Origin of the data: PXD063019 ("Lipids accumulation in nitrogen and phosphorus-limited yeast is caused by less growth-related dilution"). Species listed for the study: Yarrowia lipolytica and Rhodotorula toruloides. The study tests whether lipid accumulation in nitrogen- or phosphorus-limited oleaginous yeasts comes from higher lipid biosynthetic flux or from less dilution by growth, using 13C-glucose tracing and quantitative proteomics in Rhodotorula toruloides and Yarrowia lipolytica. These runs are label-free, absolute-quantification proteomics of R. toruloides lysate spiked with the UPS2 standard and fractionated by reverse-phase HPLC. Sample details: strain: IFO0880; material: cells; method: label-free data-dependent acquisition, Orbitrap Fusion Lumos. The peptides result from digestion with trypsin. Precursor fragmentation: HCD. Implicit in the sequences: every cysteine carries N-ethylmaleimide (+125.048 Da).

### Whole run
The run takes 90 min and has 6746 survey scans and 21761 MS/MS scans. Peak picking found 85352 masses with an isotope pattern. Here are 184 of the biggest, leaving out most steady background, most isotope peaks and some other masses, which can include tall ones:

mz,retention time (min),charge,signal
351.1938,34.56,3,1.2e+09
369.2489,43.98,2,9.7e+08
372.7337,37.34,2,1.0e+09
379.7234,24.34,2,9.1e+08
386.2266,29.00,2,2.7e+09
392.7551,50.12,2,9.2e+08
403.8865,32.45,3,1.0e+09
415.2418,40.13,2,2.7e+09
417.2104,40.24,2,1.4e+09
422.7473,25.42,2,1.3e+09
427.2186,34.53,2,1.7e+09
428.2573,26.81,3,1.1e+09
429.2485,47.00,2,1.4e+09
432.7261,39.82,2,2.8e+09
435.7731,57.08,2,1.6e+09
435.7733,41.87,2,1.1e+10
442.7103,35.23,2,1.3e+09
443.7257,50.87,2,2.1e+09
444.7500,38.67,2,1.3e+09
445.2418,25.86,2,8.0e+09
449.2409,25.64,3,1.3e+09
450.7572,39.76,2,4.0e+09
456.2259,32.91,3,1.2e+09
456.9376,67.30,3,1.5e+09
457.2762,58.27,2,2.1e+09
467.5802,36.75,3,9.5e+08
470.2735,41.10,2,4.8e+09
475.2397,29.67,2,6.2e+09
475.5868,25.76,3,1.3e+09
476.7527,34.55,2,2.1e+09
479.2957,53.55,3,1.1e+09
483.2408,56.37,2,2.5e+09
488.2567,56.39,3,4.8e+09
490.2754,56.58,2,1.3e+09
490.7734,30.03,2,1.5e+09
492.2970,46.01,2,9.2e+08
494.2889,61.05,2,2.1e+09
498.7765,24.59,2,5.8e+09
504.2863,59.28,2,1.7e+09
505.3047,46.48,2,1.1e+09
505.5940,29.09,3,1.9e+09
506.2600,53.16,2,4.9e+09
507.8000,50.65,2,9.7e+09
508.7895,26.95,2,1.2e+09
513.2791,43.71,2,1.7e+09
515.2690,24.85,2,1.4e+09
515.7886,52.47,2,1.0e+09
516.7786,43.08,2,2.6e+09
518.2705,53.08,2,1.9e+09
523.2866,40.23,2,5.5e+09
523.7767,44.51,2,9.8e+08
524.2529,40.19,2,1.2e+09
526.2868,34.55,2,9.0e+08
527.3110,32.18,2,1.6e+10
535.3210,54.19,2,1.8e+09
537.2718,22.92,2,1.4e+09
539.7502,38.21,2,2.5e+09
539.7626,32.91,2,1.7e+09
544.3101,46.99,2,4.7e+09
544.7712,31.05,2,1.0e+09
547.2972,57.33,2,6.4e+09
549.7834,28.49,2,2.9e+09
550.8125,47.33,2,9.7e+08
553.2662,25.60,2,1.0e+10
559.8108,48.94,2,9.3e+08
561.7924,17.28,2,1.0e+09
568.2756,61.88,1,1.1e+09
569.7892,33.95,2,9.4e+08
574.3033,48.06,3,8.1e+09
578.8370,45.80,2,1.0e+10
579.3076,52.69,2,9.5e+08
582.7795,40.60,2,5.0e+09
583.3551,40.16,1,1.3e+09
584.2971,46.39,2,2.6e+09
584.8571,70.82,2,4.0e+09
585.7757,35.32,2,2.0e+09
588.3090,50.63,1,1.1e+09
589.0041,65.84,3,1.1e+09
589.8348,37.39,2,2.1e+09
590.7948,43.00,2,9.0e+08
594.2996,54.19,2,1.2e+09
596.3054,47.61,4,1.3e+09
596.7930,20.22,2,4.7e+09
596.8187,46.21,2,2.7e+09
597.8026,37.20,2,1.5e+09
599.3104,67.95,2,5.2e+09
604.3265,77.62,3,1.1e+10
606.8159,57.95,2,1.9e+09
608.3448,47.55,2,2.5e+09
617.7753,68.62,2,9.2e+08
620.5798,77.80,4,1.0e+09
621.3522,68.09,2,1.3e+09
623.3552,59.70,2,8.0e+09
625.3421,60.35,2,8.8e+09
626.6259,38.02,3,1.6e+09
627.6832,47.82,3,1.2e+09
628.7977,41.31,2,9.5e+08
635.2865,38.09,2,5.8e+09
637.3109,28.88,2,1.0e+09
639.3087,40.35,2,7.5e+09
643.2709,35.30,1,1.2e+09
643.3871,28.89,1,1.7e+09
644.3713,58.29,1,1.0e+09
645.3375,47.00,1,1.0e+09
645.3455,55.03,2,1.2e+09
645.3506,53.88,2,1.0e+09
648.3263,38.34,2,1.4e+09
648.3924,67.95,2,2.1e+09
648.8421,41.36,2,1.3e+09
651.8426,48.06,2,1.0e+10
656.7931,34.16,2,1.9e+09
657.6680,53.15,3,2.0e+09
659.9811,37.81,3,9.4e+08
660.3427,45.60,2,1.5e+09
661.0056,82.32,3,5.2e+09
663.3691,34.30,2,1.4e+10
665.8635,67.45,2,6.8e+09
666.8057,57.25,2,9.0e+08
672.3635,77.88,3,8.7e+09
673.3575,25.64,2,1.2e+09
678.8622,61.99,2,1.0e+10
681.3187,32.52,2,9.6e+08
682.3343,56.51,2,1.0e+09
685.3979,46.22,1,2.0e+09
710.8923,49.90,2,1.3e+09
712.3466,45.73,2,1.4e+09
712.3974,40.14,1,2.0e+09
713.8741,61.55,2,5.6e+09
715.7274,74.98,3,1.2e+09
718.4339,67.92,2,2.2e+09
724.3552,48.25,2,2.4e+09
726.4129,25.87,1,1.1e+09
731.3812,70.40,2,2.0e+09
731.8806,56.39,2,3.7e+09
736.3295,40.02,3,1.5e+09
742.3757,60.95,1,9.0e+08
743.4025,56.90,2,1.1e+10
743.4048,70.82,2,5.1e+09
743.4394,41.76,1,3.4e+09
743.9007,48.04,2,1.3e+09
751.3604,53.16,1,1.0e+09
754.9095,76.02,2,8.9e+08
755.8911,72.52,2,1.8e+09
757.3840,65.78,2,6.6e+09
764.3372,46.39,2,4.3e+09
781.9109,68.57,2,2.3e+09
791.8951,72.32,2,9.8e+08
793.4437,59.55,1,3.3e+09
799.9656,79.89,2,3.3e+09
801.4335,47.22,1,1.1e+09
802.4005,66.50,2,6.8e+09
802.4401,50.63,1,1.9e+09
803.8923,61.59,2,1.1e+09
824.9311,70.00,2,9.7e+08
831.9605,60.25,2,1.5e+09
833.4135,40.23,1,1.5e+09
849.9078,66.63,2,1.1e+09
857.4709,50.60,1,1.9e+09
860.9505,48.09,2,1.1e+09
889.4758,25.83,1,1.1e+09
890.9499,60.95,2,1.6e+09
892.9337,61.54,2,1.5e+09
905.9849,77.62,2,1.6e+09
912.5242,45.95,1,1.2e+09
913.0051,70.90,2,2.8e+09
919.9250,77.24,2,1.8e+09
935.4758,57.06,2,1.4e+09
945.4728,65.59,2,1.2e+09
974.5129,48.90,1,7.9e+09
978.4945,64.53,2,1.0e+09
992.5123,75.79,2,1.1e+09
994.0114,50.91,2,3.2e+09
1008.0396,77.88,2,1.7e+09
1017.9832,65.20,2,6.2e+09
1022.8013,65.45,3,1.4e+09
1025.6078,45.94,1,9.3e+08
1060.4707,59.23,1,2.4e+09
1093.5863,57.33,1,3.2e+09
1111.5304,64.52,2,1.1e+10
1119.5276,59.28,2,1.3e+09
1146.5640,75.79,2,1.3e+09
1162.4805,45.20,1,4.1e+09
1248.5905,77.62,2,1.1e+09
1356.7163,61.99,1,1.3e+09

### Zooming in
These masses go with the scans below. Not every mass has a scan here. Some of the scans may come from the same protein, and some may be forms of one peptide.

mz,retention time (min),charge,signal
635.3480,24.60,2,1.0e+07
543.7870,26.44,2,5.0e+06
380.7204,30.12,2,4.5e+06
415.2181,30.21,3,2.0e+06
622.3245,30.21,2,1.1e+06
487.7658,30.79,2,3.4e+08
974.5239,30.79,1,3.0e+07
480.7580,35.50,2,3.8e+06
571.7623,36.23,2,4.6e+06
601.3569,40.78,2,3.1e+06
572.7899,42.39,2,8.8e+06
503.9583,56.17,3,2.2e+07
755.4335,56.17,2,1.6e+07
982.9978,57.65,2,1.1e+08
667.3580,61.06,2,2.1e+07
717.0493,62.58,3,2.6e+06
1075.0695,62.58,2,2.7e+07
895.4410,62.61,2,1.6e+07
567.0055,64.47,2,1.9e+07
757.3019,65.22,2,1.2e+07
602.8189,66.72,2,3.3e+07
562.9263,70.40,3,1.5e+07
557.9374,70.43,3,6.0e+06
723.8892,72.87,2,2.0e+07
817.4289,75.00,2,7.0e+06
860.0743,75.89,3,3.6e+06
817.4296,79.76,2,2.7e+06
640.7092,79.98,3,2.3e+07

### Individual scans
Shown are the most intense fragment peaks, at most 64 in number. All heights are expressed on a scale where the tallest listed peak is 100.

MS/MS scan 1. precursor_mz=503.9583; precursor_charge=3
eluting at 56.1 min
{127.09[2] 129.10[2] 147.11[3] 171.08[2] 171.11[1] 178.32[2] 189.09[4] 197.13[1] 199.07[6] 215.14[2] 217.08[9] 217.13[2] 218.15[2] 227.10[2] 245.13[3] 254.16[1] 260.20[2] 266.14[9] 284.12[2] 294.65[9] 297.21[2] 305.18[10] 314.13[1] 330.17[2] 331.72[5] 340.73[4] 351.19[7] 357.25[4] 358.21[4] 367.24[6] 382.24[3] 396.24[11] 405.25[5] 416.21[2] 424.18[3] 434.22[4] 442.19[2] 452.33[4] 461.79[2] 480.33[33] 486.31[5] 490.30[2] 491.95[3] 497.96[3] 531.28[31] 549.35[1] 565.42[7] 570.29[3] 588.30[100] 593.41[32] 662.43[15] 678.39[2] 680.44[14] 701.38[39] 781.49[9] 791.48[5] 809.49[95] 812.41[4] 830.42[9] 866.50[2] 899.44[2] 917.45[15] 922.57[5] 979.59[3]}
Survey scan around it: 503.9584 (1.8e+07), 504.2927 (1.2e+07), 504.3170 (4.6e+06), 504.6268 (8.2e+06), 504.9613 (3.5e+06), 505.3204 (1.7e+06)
Putative peptide: RPLLLSEIGPESAK - 0.99
From: DNA damage-binding protein 1 (AAT19DRAFT_10951, A0A2S9ZYH5)
Fragment matches: 129.10: y1-H2O; 147.11: y1; 171.11: int. IG; 189.09: int. SE-CO; 199.07: int. SE-H2O; 217.08: int. SE; 218.15: y2; 227.10: int. PE; 254.16: b2; 266.14: y5²⁺; 284.12: int. GPE; 294.65: y6²⁺; 297.21: b5²⁺; 305.18: y3; 314.13: int. PES; 330.17: int. LSE; 331.72: b6-H2O²⁺; 340.73: b6²⁺; 351.19: y7²⁺; 367.24: b3; 396.24: b7-H2O²⁺; 405.25: b7²⁺; 416.21: y4-H2O; 434.22: y4; 452.33: a4; 461.79: b8²⁺; 480.33: b4; 490.30: b9²⁺; 497.96: precursor-H2O³⁺; 531.28: y5; 565.42: a5; 570.29: y6-H2O; 588.30: y6; 593.41: b5; 662.43: b6-H2O; 680.44: b6; 701.38: y7; 781.49: a7; 791.48: b7-H2O; 809.49: b7; 812.41: y8-H2O; 830.42: y8; 899.44: y9-H2O; 917.45: y9; 922.57: b8; 979.59: b9

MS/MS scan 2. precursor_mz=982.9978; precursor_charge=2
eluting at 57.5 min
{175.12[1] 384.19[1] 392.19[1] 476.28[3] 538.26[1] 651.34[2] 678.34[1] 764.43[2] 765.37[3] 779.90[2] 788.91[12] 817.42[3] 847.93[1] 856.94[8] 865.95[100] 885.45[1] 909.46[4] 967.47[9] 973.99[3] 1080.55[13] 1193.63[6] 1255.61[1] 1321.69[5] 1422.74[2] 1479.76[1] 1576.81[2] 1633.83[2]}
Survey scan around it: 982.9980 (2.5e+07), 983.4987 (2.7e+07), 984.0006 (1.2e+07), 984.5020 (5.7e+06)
Putative peptide: FSPGPGTQILTTSSDTTVR - 0.99
From: U3 small nucleolar RNA-associated protein 15 (Rt10032_c07g3250, A0A511KFS0)
Fragment matches: 175.12: y1; 384.19: int. PGTQ; 476.28: y4; 538.26: int. PGPGTQ; 678.34: y6; 765.37: y7; 779.90: y15-H2O²⁺; 788.91: y15²⁺; 817.42: y16²⁺; 856.94: y17-H2O²⁺; 865.95: y17²⁺; 885.45: b9; 909.46: y18²⁺; 967.47: y9; 973.99: precursor-H2O²⁺; 1080.55: y10; 1193.63: y11; 1321.69: y12; 1422.74: y13; 1479.76: y14; 1576.81: y15; 1633.83: y16

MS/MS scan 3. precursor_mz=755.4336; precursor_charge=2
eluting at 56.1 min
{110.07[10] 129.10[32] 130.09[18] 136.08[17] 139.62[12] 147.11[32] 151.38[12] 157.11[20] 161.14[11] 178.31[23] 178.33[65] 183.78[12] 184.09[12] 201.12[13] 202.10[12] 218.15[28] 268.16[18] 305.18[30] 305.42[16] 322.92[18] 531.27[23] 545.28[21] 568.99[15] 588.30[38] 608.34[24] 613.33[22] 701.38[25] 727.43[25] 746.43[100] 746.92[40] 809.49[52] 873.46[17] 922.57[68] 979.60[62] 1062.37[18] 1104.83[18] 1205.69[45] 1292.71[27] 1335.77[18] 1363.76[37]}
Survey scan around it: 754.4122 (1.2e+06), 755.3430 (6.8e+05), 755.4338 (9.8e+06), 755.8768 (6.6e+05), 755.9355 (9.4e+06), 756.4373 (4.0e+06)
Same neutral mass as scan 1, at another charge and at about the same time. Shared peaks include that scan's b8, b9, y1, y2, y3, y5, y6 and y7.
Putative peptide: RPLLLSEIGPESAK - 0.90
From: DNA damage-binding protein 1 (AAT19DRAFT_10951, A0A2S9ZYH5)
Fragment matches: 129.10: y1-H2O; 130.09: y1-NH3; 147.11: y1; 201.12: y2-NH3; 218.15: y2; 305.18: y3; 531.27: y5; 588.30: y6; 701.38: y7; 746.43: precursor-H2O²⁺; 746.92: precursor-NH3²⁺; 809.49: b7; 922.57: b8; 979.60: b9; 1205.69: b11; 1292.71: b12; 1335.77: y13-H2O; 1363.76: b13

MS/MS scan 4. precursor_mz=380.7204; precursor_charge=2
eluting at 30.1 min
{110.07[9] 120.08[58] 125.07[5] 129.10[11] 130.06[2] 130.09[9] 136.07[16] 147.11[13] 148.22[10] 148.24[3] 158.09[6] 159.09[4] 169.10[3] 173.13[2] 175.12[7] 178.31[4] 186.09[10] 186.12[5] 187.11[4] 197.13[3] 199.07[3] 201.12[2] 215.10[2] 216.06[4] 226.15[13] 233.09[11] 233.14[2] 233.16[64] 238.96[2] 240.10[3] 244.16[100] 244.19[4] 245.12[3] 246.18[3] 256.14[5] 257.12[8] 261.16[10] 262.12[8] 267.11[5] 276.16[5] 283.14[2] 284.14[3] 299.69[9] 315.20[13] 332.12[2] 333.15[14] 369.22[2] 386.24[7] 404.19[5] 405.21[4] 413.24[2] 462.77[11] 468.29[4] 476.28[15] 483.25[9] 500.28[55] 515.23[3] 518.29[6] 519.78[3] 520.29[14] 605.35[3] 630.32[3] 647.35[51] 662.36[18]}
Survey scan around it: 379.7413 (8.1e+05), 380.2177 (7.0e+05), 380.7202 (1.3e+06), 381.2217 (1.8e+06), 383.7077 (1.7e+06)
Putative peptide: LFNAAPK - 0.95
From: RHTO0S04e06040g1_1 (RHTO0S_04e06040g, A0A061APS7)
Fragment matches: 120.08: Imm-F; 129.10: y1-H2O; 130.09: y1-NH3; 147.11: y1; 158.09: int. NA-CO; 169.10: int. AP; 186.09: int. NA; 226.15: y2-H2O; 233.16: a2; 244.16: y2; 257.12: int. NAA; 261.16: b2; 262.12: int. FN; 315.20: y3; 333.15: int. FNA; 386.24: y4; 404.19: int. FNAA; 483.25: y5-NH3; 500.28: y5; 630.32: y6-NH3; 647.35: y6

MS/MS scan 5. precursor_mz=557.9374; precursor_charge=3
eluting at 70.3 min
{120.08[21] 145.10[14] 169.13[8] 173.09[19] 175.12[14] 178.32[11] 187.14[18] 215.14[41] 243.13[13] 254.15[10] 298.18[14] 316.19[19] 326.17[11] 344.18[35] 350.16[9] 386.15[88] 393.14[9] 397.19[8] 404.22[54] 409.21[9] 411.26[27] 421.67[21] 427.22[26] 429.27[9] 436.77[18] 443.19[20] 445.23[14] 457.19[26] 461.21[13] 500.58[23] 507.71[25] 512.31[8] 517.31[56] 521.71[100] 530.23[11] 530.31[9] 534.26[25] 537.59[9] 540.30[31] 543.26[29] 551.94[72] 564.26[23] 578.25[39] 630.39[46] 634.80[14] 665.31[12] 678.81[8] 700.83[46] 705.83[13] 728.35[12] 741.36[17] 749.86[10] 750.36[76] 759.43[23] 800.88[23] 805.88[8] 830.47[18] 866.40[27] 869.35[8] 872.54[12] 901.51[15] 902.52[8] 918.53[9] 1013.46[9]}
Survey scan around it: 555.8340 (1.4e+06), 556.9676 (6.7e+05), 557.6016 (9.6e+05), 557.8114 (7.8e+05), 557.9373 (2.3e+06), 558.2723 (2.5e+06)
Putative peptide: ATVAQFDAAELITQR + a calcium ion in place of two protons (+37.947 Da) (site open) - 0.90
From: Prohibitin (Rt10032_c11g4493, A0A511KKS8)
Fragment matches: 120.08: Imm-F; 145.10: a2; 173.09: b2; 175.12: y1; 254.15: b3-H2O; 404.22: y3; 500.58: y13³⁺; 517.31: y4; 534.26: y14³⁺; 551.94: precursor-H2O³⁺; 630.39: y5; 665.31: y11²⁺; 700.83: y12²⁺; 741.36: y13-H2O²⁺; 750.36: y13²⁺; 759.43: y6; 800.88: y14²⁺; 830.47: y7; 901.51: y8

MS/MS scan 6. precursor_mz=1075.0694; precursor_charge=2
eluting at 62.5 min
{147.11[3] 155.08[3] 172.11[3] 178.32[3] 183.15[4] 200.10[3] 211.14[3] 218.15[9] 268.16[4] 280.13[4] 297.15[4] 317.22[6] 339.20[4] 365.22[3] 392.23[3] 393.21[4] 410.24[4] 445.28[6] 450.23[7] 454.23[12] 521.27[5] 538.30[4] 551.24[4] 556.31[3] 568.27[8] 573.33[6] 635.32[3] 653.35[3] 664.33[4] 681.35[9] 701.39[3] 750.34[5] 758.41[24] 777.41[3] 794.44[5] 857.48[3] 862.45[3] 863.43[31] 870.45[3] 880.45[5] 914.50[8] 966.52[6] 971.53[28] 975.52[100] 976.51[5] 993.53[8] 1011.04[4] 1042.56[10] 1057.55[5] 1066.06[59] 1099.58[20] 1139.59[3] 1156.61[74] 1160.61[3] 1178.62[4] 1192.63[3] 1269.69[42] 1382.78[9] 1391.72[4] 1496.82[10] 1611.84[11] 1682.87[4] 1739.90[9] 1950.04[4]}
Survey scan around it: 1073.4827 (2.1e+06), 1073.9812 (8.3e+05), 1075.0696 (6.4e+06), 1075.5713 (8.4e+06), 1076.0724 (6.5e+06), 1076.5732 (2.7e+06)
Putative peptide: QAPLGADNLLGGAGGVGQQQVAK - 0.99
From: Glycosyl transferase CAP10 domain-containing protein (AAT19DRAFT_10371, A0A2T0A0K5)
Fragment matches: 147.11: y1; 172.11: a2; 183.15: int. PL-CO; 200.10: b2; 211.14: int. PL; 218.15: y2; 268.16: int. PLG; 280.13: b3-NH3; 297.15: b3; 317.22: y3; 339.20: int. APLG; 392.23: b4-H2O; 393.21: b4-NH3; 410.24: b4; 445.28: y4; 450.23: b5-NH3; 454.23: int. PLGAD; 521.27: b6-NH3; 538.30: b6; 556.31: y5-NH3; 568.27: int. PLGADN; 573.33: y5; 635.32: b7-H2O; 701.39: y6; 750.34: b8-NH3; 758.41: y7; 857.48: y8; 862.45: b9-H2O; 863.43: b9-NH3; 870.45: y19²⁺; 880.45: b9; 914.50: y9; 966.52: y21-H2O²⁺; 971.53: y10; 975.52: y21²⁺; 976.51: b10-NH3; 993.53: b10; 1011.04: y22²⁺; 1042.56: y11; 1066.06: precursor-H2O²⁺; 1099.58: y12; 1139.59: y13-NH3; 1156.61: y13; 1160.61: b13-H2O; 1178.62: b13; 1269.69: y14; 1382.78: y15; 1391.72: b16; 1496.82: y16; 1611.84: y17; 1682.87: y18; 1739.90: y19; 1950.04: y21

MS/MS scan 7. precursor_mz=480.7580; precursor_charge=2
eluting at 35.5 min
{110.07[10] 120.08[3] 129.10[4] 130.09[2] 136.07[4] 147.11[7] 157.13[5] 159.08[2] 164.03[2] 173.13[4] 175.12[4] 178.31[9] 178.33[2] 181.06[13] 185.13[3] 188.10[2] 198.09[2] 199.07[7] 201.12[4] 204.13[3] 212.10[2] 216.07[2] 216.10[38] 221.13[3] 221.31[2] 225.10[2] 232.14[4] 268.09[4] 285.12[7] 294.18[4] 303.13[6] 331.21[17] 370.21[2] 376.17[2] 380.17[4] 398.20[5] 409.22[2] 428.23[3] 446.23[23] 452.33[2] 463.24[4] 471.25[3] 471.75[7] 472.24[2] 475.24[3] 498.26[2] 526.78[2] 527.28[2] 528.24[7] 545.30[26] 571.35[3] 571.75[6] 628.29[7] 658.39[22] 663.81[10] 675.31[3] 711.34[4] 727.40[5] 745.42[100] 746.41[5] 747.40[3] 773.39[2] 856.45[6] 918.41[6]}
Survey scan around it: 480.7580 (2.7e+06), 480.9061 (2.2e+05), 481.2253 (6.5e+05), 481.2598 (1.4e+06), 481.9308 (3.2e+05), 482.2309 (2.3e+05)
Putative peptide: SQSLVDVGR - 0.99
From: Uncharacterized protein (AAT19DRAFT_15753, A0A2T0A4V2)
Fragment matches: 173.13: int. SL-CO; 175.12: y1; 188.10: a2; 198.09: b2-H2O; 199.07: b2-NH3; 201.12: int. SL; 216.10: b2; 232.14: y2; 285.12: b3-H2O; 303.13: b3; 331.21: y3; 398.20: b4-H2O; 428.23: y8-H2O²⁺; 446.23: y4; 471.75: precursor-H2O²⁺; 472.24: precursor-NH3²⁺; 498.26: b5-NH3; 545.30: y5; 658.39: y6; 727.40: y7-H2O; 745.42: y7; 856.45: y8-NH3

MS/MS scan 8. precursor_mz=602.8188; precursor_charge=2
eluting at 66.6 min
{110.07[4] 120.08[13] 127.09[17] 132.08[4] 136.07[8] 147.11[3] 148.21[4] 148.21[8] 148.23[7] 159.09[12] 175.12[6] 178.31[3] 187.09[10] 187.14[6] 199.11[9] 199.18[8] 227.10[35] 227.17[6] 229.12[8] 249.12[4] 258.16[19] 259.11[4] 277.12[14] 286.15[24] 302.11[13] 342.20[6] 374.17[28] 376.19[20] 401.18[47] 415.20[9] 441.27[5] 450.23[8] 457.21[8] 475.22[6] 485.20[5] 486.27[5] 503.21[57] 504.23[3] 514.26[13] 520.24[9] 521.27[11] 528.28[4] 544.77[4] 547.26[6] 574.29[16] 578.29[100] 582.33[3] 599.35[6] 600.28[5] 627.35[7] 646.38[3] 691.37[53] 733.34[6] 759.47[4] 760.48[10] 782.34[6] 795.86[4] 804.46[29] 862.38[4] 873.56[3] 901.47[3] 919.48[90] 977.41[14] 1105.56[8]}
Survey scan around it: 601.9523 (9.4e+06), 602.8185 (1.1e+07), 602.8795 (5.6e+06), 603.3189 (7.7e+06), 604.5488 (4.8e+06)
Putative peptide: VWDLLGASTSR - 0.99
From: U3 small nucleolar RNA-associated protein 15 (Rt10032_c07g3250, A0A511KFS0)
Fragment matches: 159.09: Imm-W; 175.12: y1; 199.18: int. LL-CO; 227.17: int. LL; 229.12: int. DL; 258.16: a2; 286.15: b2; 302.11: int. WD; 342.20: int. DLL; 401.18: b3; 415.20: int. WDL; 450.23: y4; 486.27: a4; 514.26: b4; 521.27: y5; 528.28: int. WDLL; 544.77: y10-NH3²⁺; 578.29: y6; 627.35: b5; 691.37: y7; 804.46: y8; 901.47: y9-H2O; 919.48: y9; 1105.56: y10

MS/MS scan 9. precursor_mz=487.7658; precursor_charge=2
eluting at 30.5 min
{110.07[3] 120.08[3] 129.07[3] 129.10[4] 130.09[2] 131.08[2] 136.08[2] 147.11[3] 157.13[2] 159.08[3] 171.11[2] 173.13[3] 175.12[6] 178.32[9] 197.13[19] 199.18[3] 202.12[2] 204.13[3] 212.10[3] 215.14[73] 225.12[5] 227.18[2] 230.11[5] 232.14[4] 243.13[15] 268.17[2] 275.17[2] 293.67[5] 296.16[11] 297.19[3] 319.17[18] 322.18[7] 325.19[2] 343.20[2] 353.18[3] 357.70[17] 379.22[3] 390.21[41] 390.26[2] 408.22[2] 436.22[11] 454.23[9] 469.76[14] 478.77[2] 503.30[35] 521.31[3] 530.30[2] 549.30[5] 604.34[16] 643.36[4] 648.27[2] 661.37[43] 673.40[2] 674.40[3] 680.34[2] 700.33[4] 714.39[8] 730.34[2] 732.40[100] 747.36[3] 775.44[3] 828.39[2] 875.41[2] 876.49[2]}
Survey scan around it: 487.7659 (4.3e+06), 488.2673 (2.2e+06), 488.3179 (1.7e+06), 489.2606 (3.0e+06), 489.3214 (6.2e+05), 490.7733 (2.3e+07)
Putative peptide: EIAGTLASGR - 0.99
From: Prohibitin (Rt10032_c11g4493, A0A511KKS8)
Fragment matches: 129.07: int. AG; 131.08: int. GT-CO; 159.08: int. GT; 175.12: y1; 212.10: int. AGT-H2O; 215.14: a2; 225.12: b2-H2O; 230.11: int. AGT; 232.14: y2; 243.13: b2; 293.67: y6-H2O²⁺; 296.16: b3-H2O; 319.17: y3; 322.18: y7-H2O²⁺; 343.20: int. IAGT; 353.18: b4-H2O; 357.70: y8-H2O²⁺; 390.21: y4; 454.23: b5-H2O; 478.77: precursor-H2O²⁺; 503.30: y5; 604.34: y6; 643.36: y7-H2O; 661.37: y7; 714.39: y8-H2O; 732.40: y8

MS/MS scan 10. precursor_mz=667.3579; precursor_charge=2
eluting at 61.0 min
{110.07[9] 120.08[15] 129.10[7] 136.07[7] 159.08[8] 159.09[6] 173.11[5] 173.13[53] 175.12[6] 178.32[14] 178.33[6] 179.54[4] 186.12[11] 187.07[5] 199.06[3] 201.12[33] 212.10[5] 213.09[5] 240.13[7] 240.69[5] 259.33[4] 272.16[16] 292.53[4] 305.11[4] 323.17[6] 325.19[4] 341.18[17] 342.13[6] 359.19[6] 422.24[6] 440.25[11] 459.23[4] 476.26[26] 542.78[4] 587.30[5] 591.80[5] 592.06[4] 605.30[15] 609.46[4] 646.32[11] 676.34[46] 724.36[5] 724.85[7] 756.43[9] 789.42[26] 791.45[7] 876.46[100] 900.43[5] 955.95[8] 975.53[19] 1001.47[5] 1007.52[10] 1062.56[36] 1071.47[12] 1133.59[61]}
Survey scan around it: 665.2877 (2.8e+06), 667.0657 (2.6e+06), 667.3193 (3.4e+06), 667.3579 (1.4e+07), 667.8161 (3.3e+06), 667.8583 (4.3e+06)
Putative peptide: TVASVSIAEPFGR - 0.99
From: DNA damage-binding protein 1 (AAT19DRAFT_10951, A0A2S9ZYH5)
Fragment matches: 120.08: Imm-F; 159.08: int. AS; 173.13: a2; 175.12: y1; 201.12: b2; 272.16: b3; 341.18: b4-H2O; 359.19: b4; 440.25: b5-H2O; 459.23: y4-NH3; 476.26: y4; 605.30: y5; 676.34: y6; 789.42: y7; 876.46: y8; 975.53: y9; 1062.56: y10; 1133.59: y11

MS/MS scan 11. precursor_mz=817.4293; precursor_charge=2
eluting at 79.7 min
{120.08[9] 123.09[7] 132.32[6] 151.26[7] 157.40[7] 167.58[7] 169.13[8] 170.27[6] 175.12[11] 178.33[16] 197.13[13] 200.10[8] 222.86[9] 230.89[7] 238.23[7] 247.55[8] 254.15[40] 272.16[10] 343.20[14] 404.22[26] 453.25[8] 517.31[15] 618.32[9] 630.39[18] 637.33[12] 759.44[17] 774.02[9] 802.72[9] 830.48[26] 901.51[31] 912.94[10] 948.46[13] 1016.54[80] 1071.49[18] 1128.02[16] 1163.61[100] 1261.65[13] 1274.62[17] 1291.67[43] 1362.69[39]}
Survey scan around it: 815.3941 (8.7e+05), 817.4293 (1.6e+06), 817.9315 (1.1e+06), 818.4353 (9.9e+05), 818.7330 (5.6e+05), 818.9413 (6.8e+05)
Compared with scan 5, the neutral mass is about 37.95 Da lighter. Shared peaks include that scan's y1, y3, y4, y5, y6, y7 and y8.
Putative peptide: ATVAQFDAAELITQR - 0.99
From: Prohibitin (Rt10032_c11g4493, A0A511KKS8)
Fragment matches: 120.08: Imm-F; 175.12: y1; 200.10: int. AQ; 254.15: b3-H2O; 272.16: b3; 343.20: b4; 404.22: y3; 453.25: b5-H2O; 517.31: y4; 618.32: b6; 630.39: y5; 637.33: y11-H2O²⁺; 759.44: y6; 830.48: y7; 901.51: y8; 1016.54: y9; 1163.61: y10; 1274.62: y11-NH3; 1291.67: y11; 1362.69: y12

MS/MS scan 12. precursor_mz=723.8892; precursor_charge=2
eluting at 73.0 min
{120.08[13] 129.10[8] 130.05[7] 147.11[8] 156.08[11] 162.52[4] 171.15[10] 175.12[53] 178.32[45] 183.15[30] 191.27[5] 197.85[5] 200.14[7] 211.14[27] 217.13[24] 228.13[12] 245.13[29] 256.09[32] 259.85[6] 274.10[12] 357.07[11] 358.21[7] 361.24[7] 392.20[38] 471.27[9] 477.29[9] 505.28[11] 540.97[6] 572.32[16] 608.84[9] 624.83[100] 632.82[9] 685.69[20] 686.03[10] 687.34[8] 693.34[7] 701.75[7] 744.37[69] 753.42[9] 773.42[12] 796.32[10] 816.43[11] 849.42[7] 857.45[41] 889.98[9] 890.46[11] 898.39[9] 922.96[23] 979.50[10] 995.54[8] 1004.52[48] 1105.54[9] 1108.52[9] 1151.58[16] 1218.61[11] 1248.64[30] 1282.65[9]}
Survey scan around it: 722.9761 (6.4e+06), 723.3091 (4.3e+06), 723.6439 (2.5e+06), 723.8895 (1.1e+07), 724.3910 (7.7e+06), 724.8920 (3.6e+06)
Putative peptide: VVPFFIGDTPAQR - 0.99
From: DNA damage-binding protein 1 (AAT19DRAFT_10951, A0A2S9ZYH5)
Fragment matches: 120.08: Imm-F; 171.15: a2; 175.12: y1; 217.13: int. PF-CO; 245.13: int. PF; 256.09: int. GDT-H2O; 274.10: int. GDT; 392.20: int. PFF; 471.27: y4; 505.28: int. PFFI; 572.32: y5; 624.83: y11²⁺; 687.34: y6; 744.37: y7; 857.45: y8; 1004.52: y9; 1151.58: y10; 1248.64: y11

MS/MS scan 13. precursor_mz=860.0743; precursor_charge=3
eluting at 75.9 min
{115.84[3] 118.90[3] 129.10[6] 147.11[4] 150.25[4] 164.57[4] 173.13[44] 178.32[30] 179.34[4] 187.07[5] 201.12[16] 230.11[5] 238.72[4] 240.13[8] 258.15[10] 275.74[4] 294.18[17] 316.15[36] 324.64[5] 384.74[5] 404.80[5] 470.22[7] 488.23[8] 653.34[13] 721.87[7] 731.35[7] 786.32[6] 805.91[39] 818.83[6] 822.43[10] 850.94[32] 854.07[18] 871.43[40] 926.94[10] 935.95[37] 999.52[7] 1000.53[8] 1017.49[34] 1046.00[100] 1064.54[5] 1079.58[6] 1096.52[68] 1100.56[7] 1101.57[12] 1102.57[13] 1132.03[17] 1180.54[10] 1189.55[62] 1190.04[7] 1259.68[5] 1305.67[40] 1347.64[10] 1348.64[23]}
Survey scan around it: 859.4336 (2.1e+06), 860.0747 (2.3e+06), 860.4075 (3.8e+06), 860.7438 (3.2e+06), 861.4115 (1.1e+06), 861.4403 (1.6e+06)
Putative peptide: SLDATGYEMPAHPEGSIGSLVGDFK - 0.99
From: Glycosyl transferase CAP10 domain-containing protein (AAT19DRAFT_10371, A0A2T0A0K5)
Fragment matches: 129.10: y1-H2O; 147.11: y1; 173.13: a2; 187.07: int. DA; 201.12: b2; 230.11: int. ATG; 240.13: int. GSI-H2O; 258.15: int. GSI; 294.18: y2; 316.15: b3; 470.22: b5-H2O; 488.23: b5; 653.34: y13²⁺; 721.87: y14²⁺; 805.91: y16²⁺; 822.43: y8; 854.07: precursor-H2O³⁺; 871.43: y17²⁺; 926.94: y18-H2O²⁺; 935.95: y18²⁺; 1017.49: y19²⁺; 1046.00: y20²⁺; 1079.58: y11; 1096.52: y21²⁺; 1132.03: y22²⁺; 1180.54: y23-H2O²⁺; 1189.55: y23²⁺; 1305.67: y13

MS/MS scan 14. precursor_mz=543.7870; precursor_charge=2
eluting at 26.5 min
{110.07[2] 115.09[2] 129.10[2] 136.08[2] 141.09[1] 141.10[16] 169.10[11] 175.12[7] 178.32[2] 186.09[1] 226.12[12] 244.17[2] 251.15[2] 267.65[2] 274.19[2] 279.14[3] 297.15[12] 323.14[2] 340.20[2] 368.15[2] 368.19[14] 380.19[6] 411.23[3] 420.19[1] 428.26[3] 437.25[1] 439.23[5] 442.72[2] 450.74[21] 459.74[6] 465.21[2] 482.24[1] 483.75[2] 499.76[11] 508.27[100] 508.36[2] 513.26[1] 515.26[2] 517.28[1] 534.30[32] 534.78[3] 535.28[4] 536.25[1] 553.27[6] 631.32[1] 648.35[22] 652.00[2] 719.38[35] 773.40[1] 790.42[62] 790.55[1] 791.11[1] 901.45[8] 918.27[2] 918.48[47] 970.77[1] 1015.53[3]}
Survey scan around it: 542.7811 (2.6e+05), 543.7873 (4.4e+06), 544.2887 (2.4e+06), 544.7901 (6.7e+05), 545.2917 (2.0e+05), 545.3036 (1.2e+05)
Putative peptide: APQAANPYVR - 0.99
From: Uncharacterized protein (AAT19DRAFT_12727, A0A2T0ACH6)
Fragment matches: 136.08: Imm-Y; 141.10: a2; 169.10: b2; 175.12: y1; 186.09: int. AN; 226.12: int. PQ; 274.19: y2; 279.14: b3-H2O; 297.15: b3; 340.20: a4; 368.19: b4; 411.23: a5; 437.25: y3; 439.23: b5; 459.74: y8²⁺; 482.24: int. PQAAN; 499.76: y9-NH3²⁺; 508.27: y9²⁺; 517.28: y4-NH3; 534.30: y4; 535.28: precursor-NH3²⁺; 536.25: b6-NH3; 553.27: b6; 631.32: y5-NH3; 648.35: y5; 719.38: y6; 773.40: y7-NH3; 790.42: y7; 901.45: y8-NH3; 918.48: y8; 1015.53: y9

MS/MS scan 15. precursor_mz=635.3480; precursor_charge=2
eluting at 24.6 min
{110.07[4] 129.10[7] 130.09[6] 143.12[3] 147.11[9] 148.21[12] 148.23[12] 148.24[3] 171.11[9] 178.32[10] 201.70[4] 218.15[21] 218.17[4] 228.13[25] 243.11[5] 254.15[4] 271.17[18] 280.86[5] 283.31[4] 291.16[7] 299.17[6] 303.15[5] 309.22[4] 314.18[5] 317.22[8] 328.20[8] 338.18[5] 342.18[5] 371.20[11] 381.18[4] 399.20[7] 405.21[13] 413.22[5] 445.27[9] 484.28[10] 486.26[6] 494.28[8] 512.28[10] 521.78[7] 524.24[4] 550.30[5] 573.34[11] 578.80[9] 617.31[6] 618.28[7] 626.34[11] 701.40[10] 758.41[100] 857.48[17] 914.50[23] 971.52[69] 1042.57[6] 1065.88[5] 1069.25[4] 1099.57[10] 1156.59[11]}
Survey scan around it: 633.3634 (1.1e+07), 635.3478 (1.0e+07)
Compared with scan 6, this peptide measures about 879.44 Da lighter. Recurring here: that scan's y6, y7, y8, y9, y10, y11, y12 and y13. Moved by the same mass: that scan's b13 to 299.17 (b4 here), b16 to 512.28 (b7 here).
Putative peptide: LGGAGGVGQQQVAK - 0.99
From: Glycosyl transferase CAP10 domain-containing protein (AAT19DRAFT_10371, A0A2T0A0K5)
Fragment matches: 129.10: y1-H2O; 130.09: y1-NH3; 143.12: a2; 147.11: y1; 171.11: b2; 218.15: y2; 228.13: b3; 243.11: int. GGAG; 271.17: a4; 299.17: b4; 317.22: y3; 338.18: b5-H2O; 371.20: y7-NH3²⁺; 413.22: b6; 445.27: y4; 484.28: a7; 486.26: y10²⁺; 494.28: b7-H2O; 512.28: b7; 521.78: y11²⁺; 550.30: y12²⁺; 573.34: y5; 578.80: y13²⁺; 626.34: precursor-H2O²⁺; 701.40: y6; 758.41: y7; 857.48: y8; 914.50: y9; 971.52: y10; 1042.57: y11; 1099.57: y12; 1156.59: y13

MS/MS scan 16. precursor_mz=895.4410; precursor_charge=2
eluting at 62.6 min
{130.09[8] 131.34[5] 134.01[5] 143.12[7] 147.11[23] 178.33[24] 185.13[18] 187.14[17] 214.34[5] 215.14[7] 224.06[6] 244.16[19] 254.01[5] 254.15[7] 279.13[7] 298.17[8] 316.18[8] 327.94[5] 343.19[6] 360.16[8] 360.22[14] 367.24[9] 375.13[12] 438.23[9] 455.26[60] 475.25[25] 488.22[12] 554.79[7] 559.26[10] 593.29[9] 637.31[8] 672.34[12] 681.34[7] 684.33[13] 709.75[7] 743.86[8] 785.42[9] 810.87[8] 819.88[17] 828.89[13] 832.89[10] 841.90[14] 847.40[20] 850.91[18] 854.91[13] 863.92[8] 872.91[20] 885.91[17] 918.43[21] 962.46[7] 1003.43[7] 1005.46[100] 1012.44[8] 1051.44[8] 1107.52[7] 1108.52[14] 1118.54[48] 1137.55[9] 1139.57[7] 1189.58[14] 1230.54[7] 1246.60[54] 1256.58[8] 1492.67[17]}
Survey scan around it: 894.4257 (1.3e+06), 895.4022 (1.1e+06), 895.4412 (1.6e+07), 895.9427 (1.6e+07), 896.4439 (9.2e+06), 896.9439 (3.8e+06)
Putative peptide: unknown

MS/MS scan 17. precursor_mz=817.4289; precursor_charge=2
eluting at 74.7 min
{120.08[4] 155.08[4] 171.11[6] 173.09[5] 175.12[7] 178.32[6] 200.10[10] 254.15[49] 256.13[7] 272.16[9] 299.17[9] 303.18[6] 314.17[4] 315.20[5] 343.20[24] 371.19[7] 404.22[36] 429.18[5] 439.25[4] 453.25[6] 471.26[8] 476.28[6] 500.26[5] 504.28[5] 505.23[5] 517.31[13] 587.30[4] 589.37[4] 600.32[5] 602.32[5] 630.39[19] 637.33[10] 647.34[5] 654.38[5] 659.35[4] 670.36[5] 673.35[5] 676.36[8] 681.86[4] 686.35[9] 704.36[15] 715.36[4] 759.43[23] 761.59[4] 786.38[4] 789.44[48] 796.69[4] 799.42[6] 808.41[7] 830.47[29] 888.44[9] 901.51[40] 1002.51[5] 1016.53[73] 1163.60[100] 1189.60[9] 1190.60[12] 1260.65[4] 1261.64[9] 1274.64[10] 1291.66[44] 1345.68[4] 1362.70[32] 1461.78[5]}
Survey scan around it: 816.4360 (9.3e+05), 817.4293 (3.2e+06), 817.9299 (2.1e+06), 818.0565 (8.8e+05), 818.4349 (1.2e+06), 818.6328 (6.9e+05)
The same precursor as scan 11, but 5 min earlier. Shared peaks include scan 11's y5, y6, y7, y8, y9, y10, y11 and y12.
Putative peptide: ATVAQFDAAELITQR - 0.99
From: Prohibitin (Rt10032_c11g4493, A0A511KKS8)
Fragment matches: 120.08: Imm-F; 155.08: b2-H2O; 171.11: int. VA; 173.09: b2; 175.12: y1; 200.10: int. AQ; 254.15: b3-H2O; 272.16: b3; 299.17: int. VAQ; 303.18: y2; 314.17: int. AEL; 315.20: a4; 343.20: b4; 404.22: y3; 453.25: b5-H2O; 471.26: b5; 500.26: y9-NH3²⁺; 517.31: y4; 600.32: b6-H2O; 630.39: y5; 637.33: y11-H2O²⁺; 681.86: y12²⁺; 759.43: y6; 830.47: y7; 901.51: y8; 1016.53: y9; 1163.60: y10; 1274.64: y11-NH3; 1291.66: y11; 1345.68: y12-NH3; 1362.70: y12; 1461.78: y13

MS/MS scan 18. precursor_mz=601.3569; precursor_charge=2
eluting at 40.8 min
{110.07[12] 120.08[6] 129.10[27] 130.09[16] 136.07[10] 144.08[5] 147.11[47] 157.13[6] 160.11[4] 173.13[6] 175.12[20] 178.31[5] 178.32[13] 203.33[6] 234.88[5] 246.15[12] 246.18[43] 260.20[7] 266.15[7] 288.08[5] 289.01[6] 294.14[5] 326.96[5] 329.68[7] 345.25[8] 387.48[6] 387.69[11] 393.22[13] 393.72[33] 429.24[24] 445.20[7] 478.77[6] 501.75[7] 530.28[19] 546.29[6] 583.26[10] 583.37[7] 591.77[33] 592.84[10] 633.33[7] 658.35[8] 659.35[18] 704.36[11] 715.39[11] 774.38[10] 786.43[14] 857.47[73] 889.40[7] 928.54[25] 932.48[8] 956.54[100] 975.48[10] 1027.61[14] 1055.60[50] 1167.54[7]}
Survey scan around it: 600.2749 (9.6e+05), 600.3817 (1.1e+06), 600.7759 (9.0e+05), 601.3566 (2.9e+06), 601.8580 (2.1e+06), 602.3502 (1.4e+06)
Putative peptide: RLMLSNAAVVK - 0.80
From: Glycosyl transferase CAP10 domain-containing protein (AAT19DRAFT_10371, A0A2T0A0K5), if the peptide is right
Fragment matches: 129.10: y1-H2O; 130.09: y1-NH3; 147.11: y1; 246.18: y2; 345.25: y3; 393.72: b7²⁺; 429.24: b8²⁺; 478.77: b9²⁺; 592.84: precursor-NH3²⁺; 715.39: b6; 786.43: b7; 857.47: b8; 928.54: a9; 956.54: b9; 1027.61: y10-H2O; 1055.60: b10

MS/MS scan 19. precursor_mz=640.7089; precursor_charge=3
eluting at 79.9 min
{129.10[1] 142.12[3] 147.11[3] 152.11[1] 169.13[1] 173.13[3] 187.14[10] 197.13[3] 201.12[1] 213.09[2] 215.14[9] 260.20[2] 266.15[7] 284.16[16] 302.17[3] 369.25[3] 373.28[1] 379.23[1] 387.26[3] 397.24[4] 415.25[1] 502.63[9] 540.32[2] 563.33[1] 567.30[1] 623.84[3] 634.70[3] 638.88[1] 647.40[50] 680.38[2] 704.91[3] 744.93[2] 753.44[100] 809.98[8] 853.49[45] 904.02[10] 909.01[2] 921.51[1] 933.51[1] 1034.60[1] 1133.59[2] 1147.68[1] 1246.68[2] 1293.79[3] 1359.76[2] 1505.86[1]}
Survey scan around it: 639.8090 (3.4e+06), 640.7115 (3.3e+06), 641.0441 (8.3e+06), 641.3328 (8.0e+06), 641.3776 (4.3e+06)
Putative peptide: LTSLPDPNTIRPLEILK - 0.99
From: RHTO0S04e06040g1_1 (RHTO0S_04e06040g, A0A061APS7)
Fragment matches: 129.10: y1-H2O; 147.11: y1; 173.13: int. SL-CO; 187.14: y3²⁺; 197.13: b2-H2O; 201.12: int. SL; 213.09: int. PD; 215.14: b2; 260.20: y2; 284.16: b3-H2O; 302.17: b3; 373.28: y3; 387.26: a4; 397.24: b4-H2O; 415.25: b4; 540.32: y14³⁺; 634.70: precursor-H2O³⁺; 638.88: y11-NH3²⁺; 647.40: y11²⁺; 704.91: y12²⁺; 744.93: y13-NH3²⁺; 753.44: y13²⁺; 809.98: y14²⁺; 853.49: y15²⁺; 904.02: y16²⁺; 1293.79: y11; 1505.86: y13

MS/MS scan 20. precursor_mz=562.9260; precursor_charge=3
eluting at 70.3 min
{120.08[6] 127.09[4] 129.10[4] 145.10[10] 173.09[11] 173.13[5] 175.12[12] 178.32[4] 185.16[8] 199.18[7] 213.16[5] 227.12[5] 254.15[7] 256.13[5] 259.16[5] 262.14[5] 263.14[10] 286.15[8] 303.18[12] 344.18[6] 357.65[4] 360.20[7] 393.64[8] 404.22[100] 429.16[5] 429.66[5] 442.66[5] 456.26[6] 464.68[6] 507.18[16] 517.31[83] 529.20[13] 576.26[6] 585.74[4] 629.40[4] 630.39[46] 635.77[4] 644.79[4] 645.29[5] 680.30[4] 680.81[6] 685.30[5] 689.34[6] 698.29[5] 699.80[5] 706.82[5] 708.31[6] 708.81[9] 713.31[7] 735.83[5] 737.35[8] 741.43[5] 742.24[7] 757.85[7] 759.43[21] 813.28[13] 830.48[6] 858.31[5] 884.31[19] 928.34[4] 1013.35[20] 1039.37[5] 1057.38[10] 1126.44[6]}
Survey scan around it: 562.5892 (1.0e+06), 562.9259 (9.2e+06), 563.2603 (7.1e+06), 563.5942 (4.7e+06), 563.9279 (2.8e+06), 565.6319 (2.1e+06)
Relative to scan 11, the neutral mass is about 52.91 Da heavier. Recurring here: that scan's y1, y3, y4, y5, y6 and y7.
Putative peptide: ATVAQFDAAELITQR and an iron(III) ion in place of three protons (+52.911 Da), position not fixed by the fragments - 0.90
From: Prohibitin (Rt10032_c11g4493, A0A511KKS8)
Fragment matches: 120.08: Imm-F; 145.10: a2; 173.09: b2; 175.12: y1; 254.15: b3-H2O; 259.16: y4²⁺; 286.15: y2-NH3; 303.18: y2; 404.22: y3; 517.31: y4; 630.39: y5; 699.80: y12-NH3²⁺; 708.31: y12²⁺; 708.81: y12²⁺ iso1; 741.43: y6-H2O; 757.85: y13²⁺; 759.43: y6; 830.48: y7; 928.34: b9; 1039.37: b10-H2O; 1057.38: b10

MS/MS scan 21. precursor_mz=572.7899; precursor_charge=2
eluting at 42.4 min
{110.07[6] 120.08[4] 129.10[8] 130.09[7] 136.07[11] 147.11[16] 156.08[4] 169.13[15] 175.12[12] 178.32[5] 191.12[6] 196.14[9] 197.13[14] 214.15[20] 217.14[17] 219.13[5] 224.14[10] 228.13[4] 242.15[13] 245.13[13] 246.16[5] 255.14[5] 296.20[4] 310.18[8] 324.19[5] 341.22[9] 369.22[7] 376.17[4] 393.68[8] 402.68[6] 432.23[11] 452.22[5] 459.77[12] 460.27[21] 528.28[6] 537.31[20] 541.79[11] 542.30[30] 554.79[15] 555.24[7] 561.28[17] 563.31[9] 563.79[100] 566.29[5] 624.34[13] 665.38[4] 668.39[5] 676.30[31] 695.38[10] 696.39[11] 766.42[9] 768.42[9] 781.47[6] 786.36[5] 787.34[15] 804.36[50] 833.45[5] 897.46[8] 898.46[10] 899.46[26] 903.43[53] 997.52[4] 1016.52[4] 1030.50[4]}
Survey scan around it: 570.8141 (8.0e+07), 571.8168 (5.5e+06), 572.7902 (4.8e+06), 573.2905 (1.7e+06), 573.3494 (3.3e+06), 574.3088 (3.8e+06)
Putative peptide: QLVQDEWAR - 0.99
From: Uncharacterized protein (AAT19DRAFT_15753, A0A2T0A4V2)
Fragment matches: 175.12: y1; 214.15: a2; 224.14: b2-H2O; 228.13: int. VQ; 242.15: b2; 246.16: y2; 324.19: b3-NH3; 341.22: b3; 393.68: y6-H2O²⁺; 402.68: y6²⁺; 432.23: y3; 452.22: y7²⁺; 561.28: y4; 563.79: precursor-H2O²⁺; 566.29: b5-H2O; 676.30: y5; 787.34: y6-NH3; 804.36: y6; 903.43: y7; 1016.52: y8

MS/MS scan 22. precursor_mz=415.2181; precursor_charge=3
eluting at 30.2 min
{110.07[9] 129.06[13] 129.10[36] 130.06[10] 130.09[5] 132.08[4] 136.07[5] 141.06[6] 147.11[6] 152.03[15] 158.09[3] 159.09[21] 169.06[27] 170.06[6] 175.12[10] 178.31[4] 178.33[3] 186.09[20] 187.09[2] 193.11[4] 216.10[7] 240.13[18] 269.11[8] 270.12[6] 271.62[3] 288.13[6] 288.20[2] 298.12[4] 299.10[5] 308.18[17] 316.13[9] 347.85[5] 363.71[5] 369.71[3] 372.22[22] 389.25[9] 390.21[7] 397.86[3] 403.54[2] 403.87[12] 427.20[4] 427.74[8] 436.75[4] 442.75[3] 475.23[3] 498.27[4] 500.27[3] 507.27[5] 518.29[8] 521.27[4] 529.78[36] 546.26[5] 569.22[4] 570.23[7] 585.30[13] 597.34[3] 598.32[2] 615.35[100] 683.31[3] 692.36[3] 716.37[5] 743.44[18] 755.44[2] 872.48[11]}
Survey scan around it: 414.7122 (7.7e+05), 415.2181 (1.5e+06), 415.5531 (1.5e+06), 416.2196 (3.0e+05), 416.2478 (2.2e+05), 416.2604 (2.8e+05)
Putative peptide: GQWEKPETLR - 0.99
From: Nucleoside diphosphate kinase (AAT19DRAFT_8943, A0A2T0AIN0)
Fragment matches: 158.09: a2; 159.09: Imm-W; 169.06: b2-NH3; 175.12: y1; 186.09: b2; 288.13: int. WE-CO; 288.20: y2; 298.12: int. WE-H2O; 308.18: y5²⁺; 316.13: int. WE; 363.71: y6-NH3²⁺; 372.22: y6²⁺; 389.25: y3; 427.74: y7-H2O²⁺; 436.75: y7²⁺; 518.29: y4; 521.27: y8-NH3²⁺; 529.78: y8²⁺; 585.30: y9-NH3²⁺; 597.34: y5-H2O; 598.32: y5-NH3; 615.35: y5; 743.44: y6; 872.48: y7

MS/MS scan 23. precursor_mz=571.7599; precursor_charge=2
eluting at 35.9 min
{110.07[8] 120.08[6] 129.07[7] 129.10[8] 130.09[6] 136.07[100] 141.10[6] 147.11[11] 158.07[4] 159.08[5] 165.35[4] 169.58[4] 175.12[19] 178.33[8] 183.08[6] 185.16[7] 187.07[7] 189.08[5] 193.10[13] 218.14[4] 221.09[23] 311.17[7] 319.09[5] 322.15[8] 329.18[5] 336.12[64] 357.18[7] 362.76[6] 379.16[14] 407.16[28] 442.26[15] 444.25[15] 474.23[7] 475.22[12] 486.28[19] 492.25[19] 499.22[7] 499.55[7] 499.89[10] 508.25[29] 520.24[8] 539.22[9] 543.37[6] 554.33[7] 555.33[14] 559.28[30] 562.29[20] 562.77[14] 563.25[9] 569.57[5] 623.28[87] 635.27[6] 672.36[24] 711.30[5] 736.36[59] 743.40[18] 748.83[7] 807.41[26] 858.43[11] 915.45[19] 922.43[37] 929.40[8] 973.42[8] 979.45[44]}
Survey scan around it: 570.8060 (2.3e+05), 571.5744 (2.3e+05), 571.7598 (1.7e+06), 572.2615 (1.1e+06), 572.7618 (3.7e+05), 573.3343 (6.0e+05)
Putative peptide: YGDALDSVM(ox)R - 0.99
From: U3 small nucleolar RNA-associated protein 15 (Rt10032_c07g3250, A0A511KFS0)
Fragment matches: 136.07: Imm-Y; 159.08: int. DA-CO; 175.12: y1; 187.07: int. DA; 193.10: a2; 221.09: b2; 322.15: y2; 336.12: b3; 357.18: int. GDAL; 379.16: a4; 407.16: b4; 444.25: y4-CH4SO; 492.25: a5; 508.25: y4; 520.24: b5; 559.28: y5-CH4SO; 563.25: precursor-NH3²⁺; 623.28: y5; 635.27: b6; 672.36: y6-CH4SO; 736.36: y6; 743.40: y7-CH4SO; 807.41: y7; 858.43: y8-CH4SO; 915.45: y9-CH4SO; 922.43: y8; 979.45: y9

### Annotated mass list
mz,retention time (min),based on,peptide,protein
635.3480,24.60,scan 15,LGGAGGVGQQQVAK,Glycosyl transferase CAP10 domain-containing protein (A0A2T0A0K5)
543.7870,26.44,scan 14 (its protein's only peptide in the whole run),APQAANPYVR,Uncharacterized protein (A0A2T0ACH6) (rests on one peptide)
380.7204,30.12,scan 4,LFNAAPK,RHTO0S04e06040g1_1 (A0A061APS7)
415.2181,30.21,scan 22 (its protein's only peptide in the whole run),GQWEKPETLR,Nucleoside diphosphate kinase (A0A2T0AIN0) (rests on one peptide)
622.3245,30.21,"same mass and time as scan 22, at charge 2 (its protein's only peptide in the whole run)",GQWEKPETLR,Nucleoside diphosphate kinase (A0A2T0AIN0) (rests on one peptide)
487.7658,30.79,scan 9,EIAGTLASGR,Prohibitin (A0A511KKS8)
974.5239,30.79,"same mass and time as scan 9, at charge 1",EIAGTLASGR,Prohibitin (A0A511KKS8)
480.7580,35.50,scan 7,SQSLVDVGR,Uncharacterized protein (A0A2T0A4V2)
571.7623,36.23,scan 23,YGDALDSVM(ox)R,U3 small nucleolar RNA-associated protein 15 (A0A511KFS0)
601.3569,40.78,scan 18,RLMLSNAAVVK (uncertain),"Glycosyl transferase CAP10 domain-containing protein (A0A2T0A0K5), if the peptide is right"
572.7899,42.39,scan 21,QLVQDEWAR,Uncharacterized protein (A0A2T0A4V2)
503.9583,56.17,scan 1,RPLLLSEIGPESAK,DNA damage-binding protein 1 (A0A2S9ZYH5)
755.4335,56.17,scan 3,RPLLLSEIGPESAK,DNA damage-binding protein 1 (A0A2S9ZYH5)
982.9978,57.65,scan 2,FSPGPGTQILTTSSDTTVR,U3 small nucleolar RNA-associated protein 15 (A0A511KFS0)
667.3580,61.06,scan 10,TVASVSIAEPFGR,DNA damage-binding protein 1 (A0A2S9ZYH5)
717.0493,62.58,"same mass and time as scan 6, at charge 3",QAPLGADNLLGGAGGVGQQQVAK,Glycosyl transferase CAP10 domain-containing protein (A0A2T0A0K5)
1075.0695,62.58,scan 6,QAPLGADNLLGGAGGVGQQQVAK,Glycosyl transferase CAP10 domain-containing protein (A0A2T0A0K5)
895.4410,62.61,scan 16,unknown,-
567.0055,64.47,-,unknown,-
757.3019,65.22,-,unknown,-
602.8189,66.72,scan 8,VWDLLGASTSR,U3 small nucleolar RNA-associated protein 15 (A0A511KFS0)
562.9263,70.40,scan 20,ATVAQFDAAELITQR + an iron(III) ion in place of three protons (+52.911 Da) (site open),Prohibitin (A0A511KKS8)
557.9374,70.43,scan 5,"ATVAQFDAAELITQR plus a calcium ion in place of two protons (+37.947 Da), site not determined",Prohibitin (A0A511KKS8)
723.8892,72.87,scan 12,VVPFFIGDTPAQR,DNA damage-binding protein 1 (A0A2S9ZYH5)
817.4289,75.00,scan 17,ATVAQFDAAELITQR,Prohibitin (A0A511KKS8)
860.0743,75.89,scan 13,SLDATGYEMPAHPEGSIGSLVGDFK,Glycosyl transferase CAP10 domain-containing protein (A0A2T0A0K5)
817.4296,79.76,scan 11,ATVAQFDAAELITQR,Prohibitin (A0A511KKS8)
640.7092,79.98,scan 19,LTSLPDPNTIRPLEILK,RHTO0S04e06040g1_1 (A0A061APS7)

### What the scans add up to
- Scans 1, 3, 10 and 12: 3 peptides of DNA damage-binding protein 1 (AAT19DRAFT_10951, A0A2S9ZYH5). These scans cover residues 99-111, 138-150 and 674-687 of its 1149 residues.
- Scans 2, 8 and 23: 3 peptides of U3 small nucleolar RNA-associated protein 15 (Rt10032_c07g3250, A0A511KFS0). These scans cover residues 140-158, 247-257 and 439-448 of its 563 residues.
- Scans 4 and 19: 2 peptides of RHTO0S04e06040g1_1 (RHTO0S_04e06040g, A0A061APS7). These scans cover residues 170-186 and 323-329 of its 425 residues.
- Scans 5, 9, 11, 17 and 20: 2 peptides of Prohibitin (Rt10032_c11g4493, A0A511KKS8). These scans cover residues 127-141 and 244-253 of its 272 residues.
- Scans 6, 13 and 15: 3 peptides of Glycosyl transferase CAP10 domain-containing protein (AAT19DRAFT_10371, A0A2T0A0K5). These scans cover residues 201-223 and 457-481 of its 792 residues. Scan 18 may belong here too.
- Scans 7 and 21: 2 peptides of Uncharacterized protein (AAT19DRAFT_15753, A0A2T0A4V2). These scans cover residues 33-41 and 45-53 of its 1128 residues.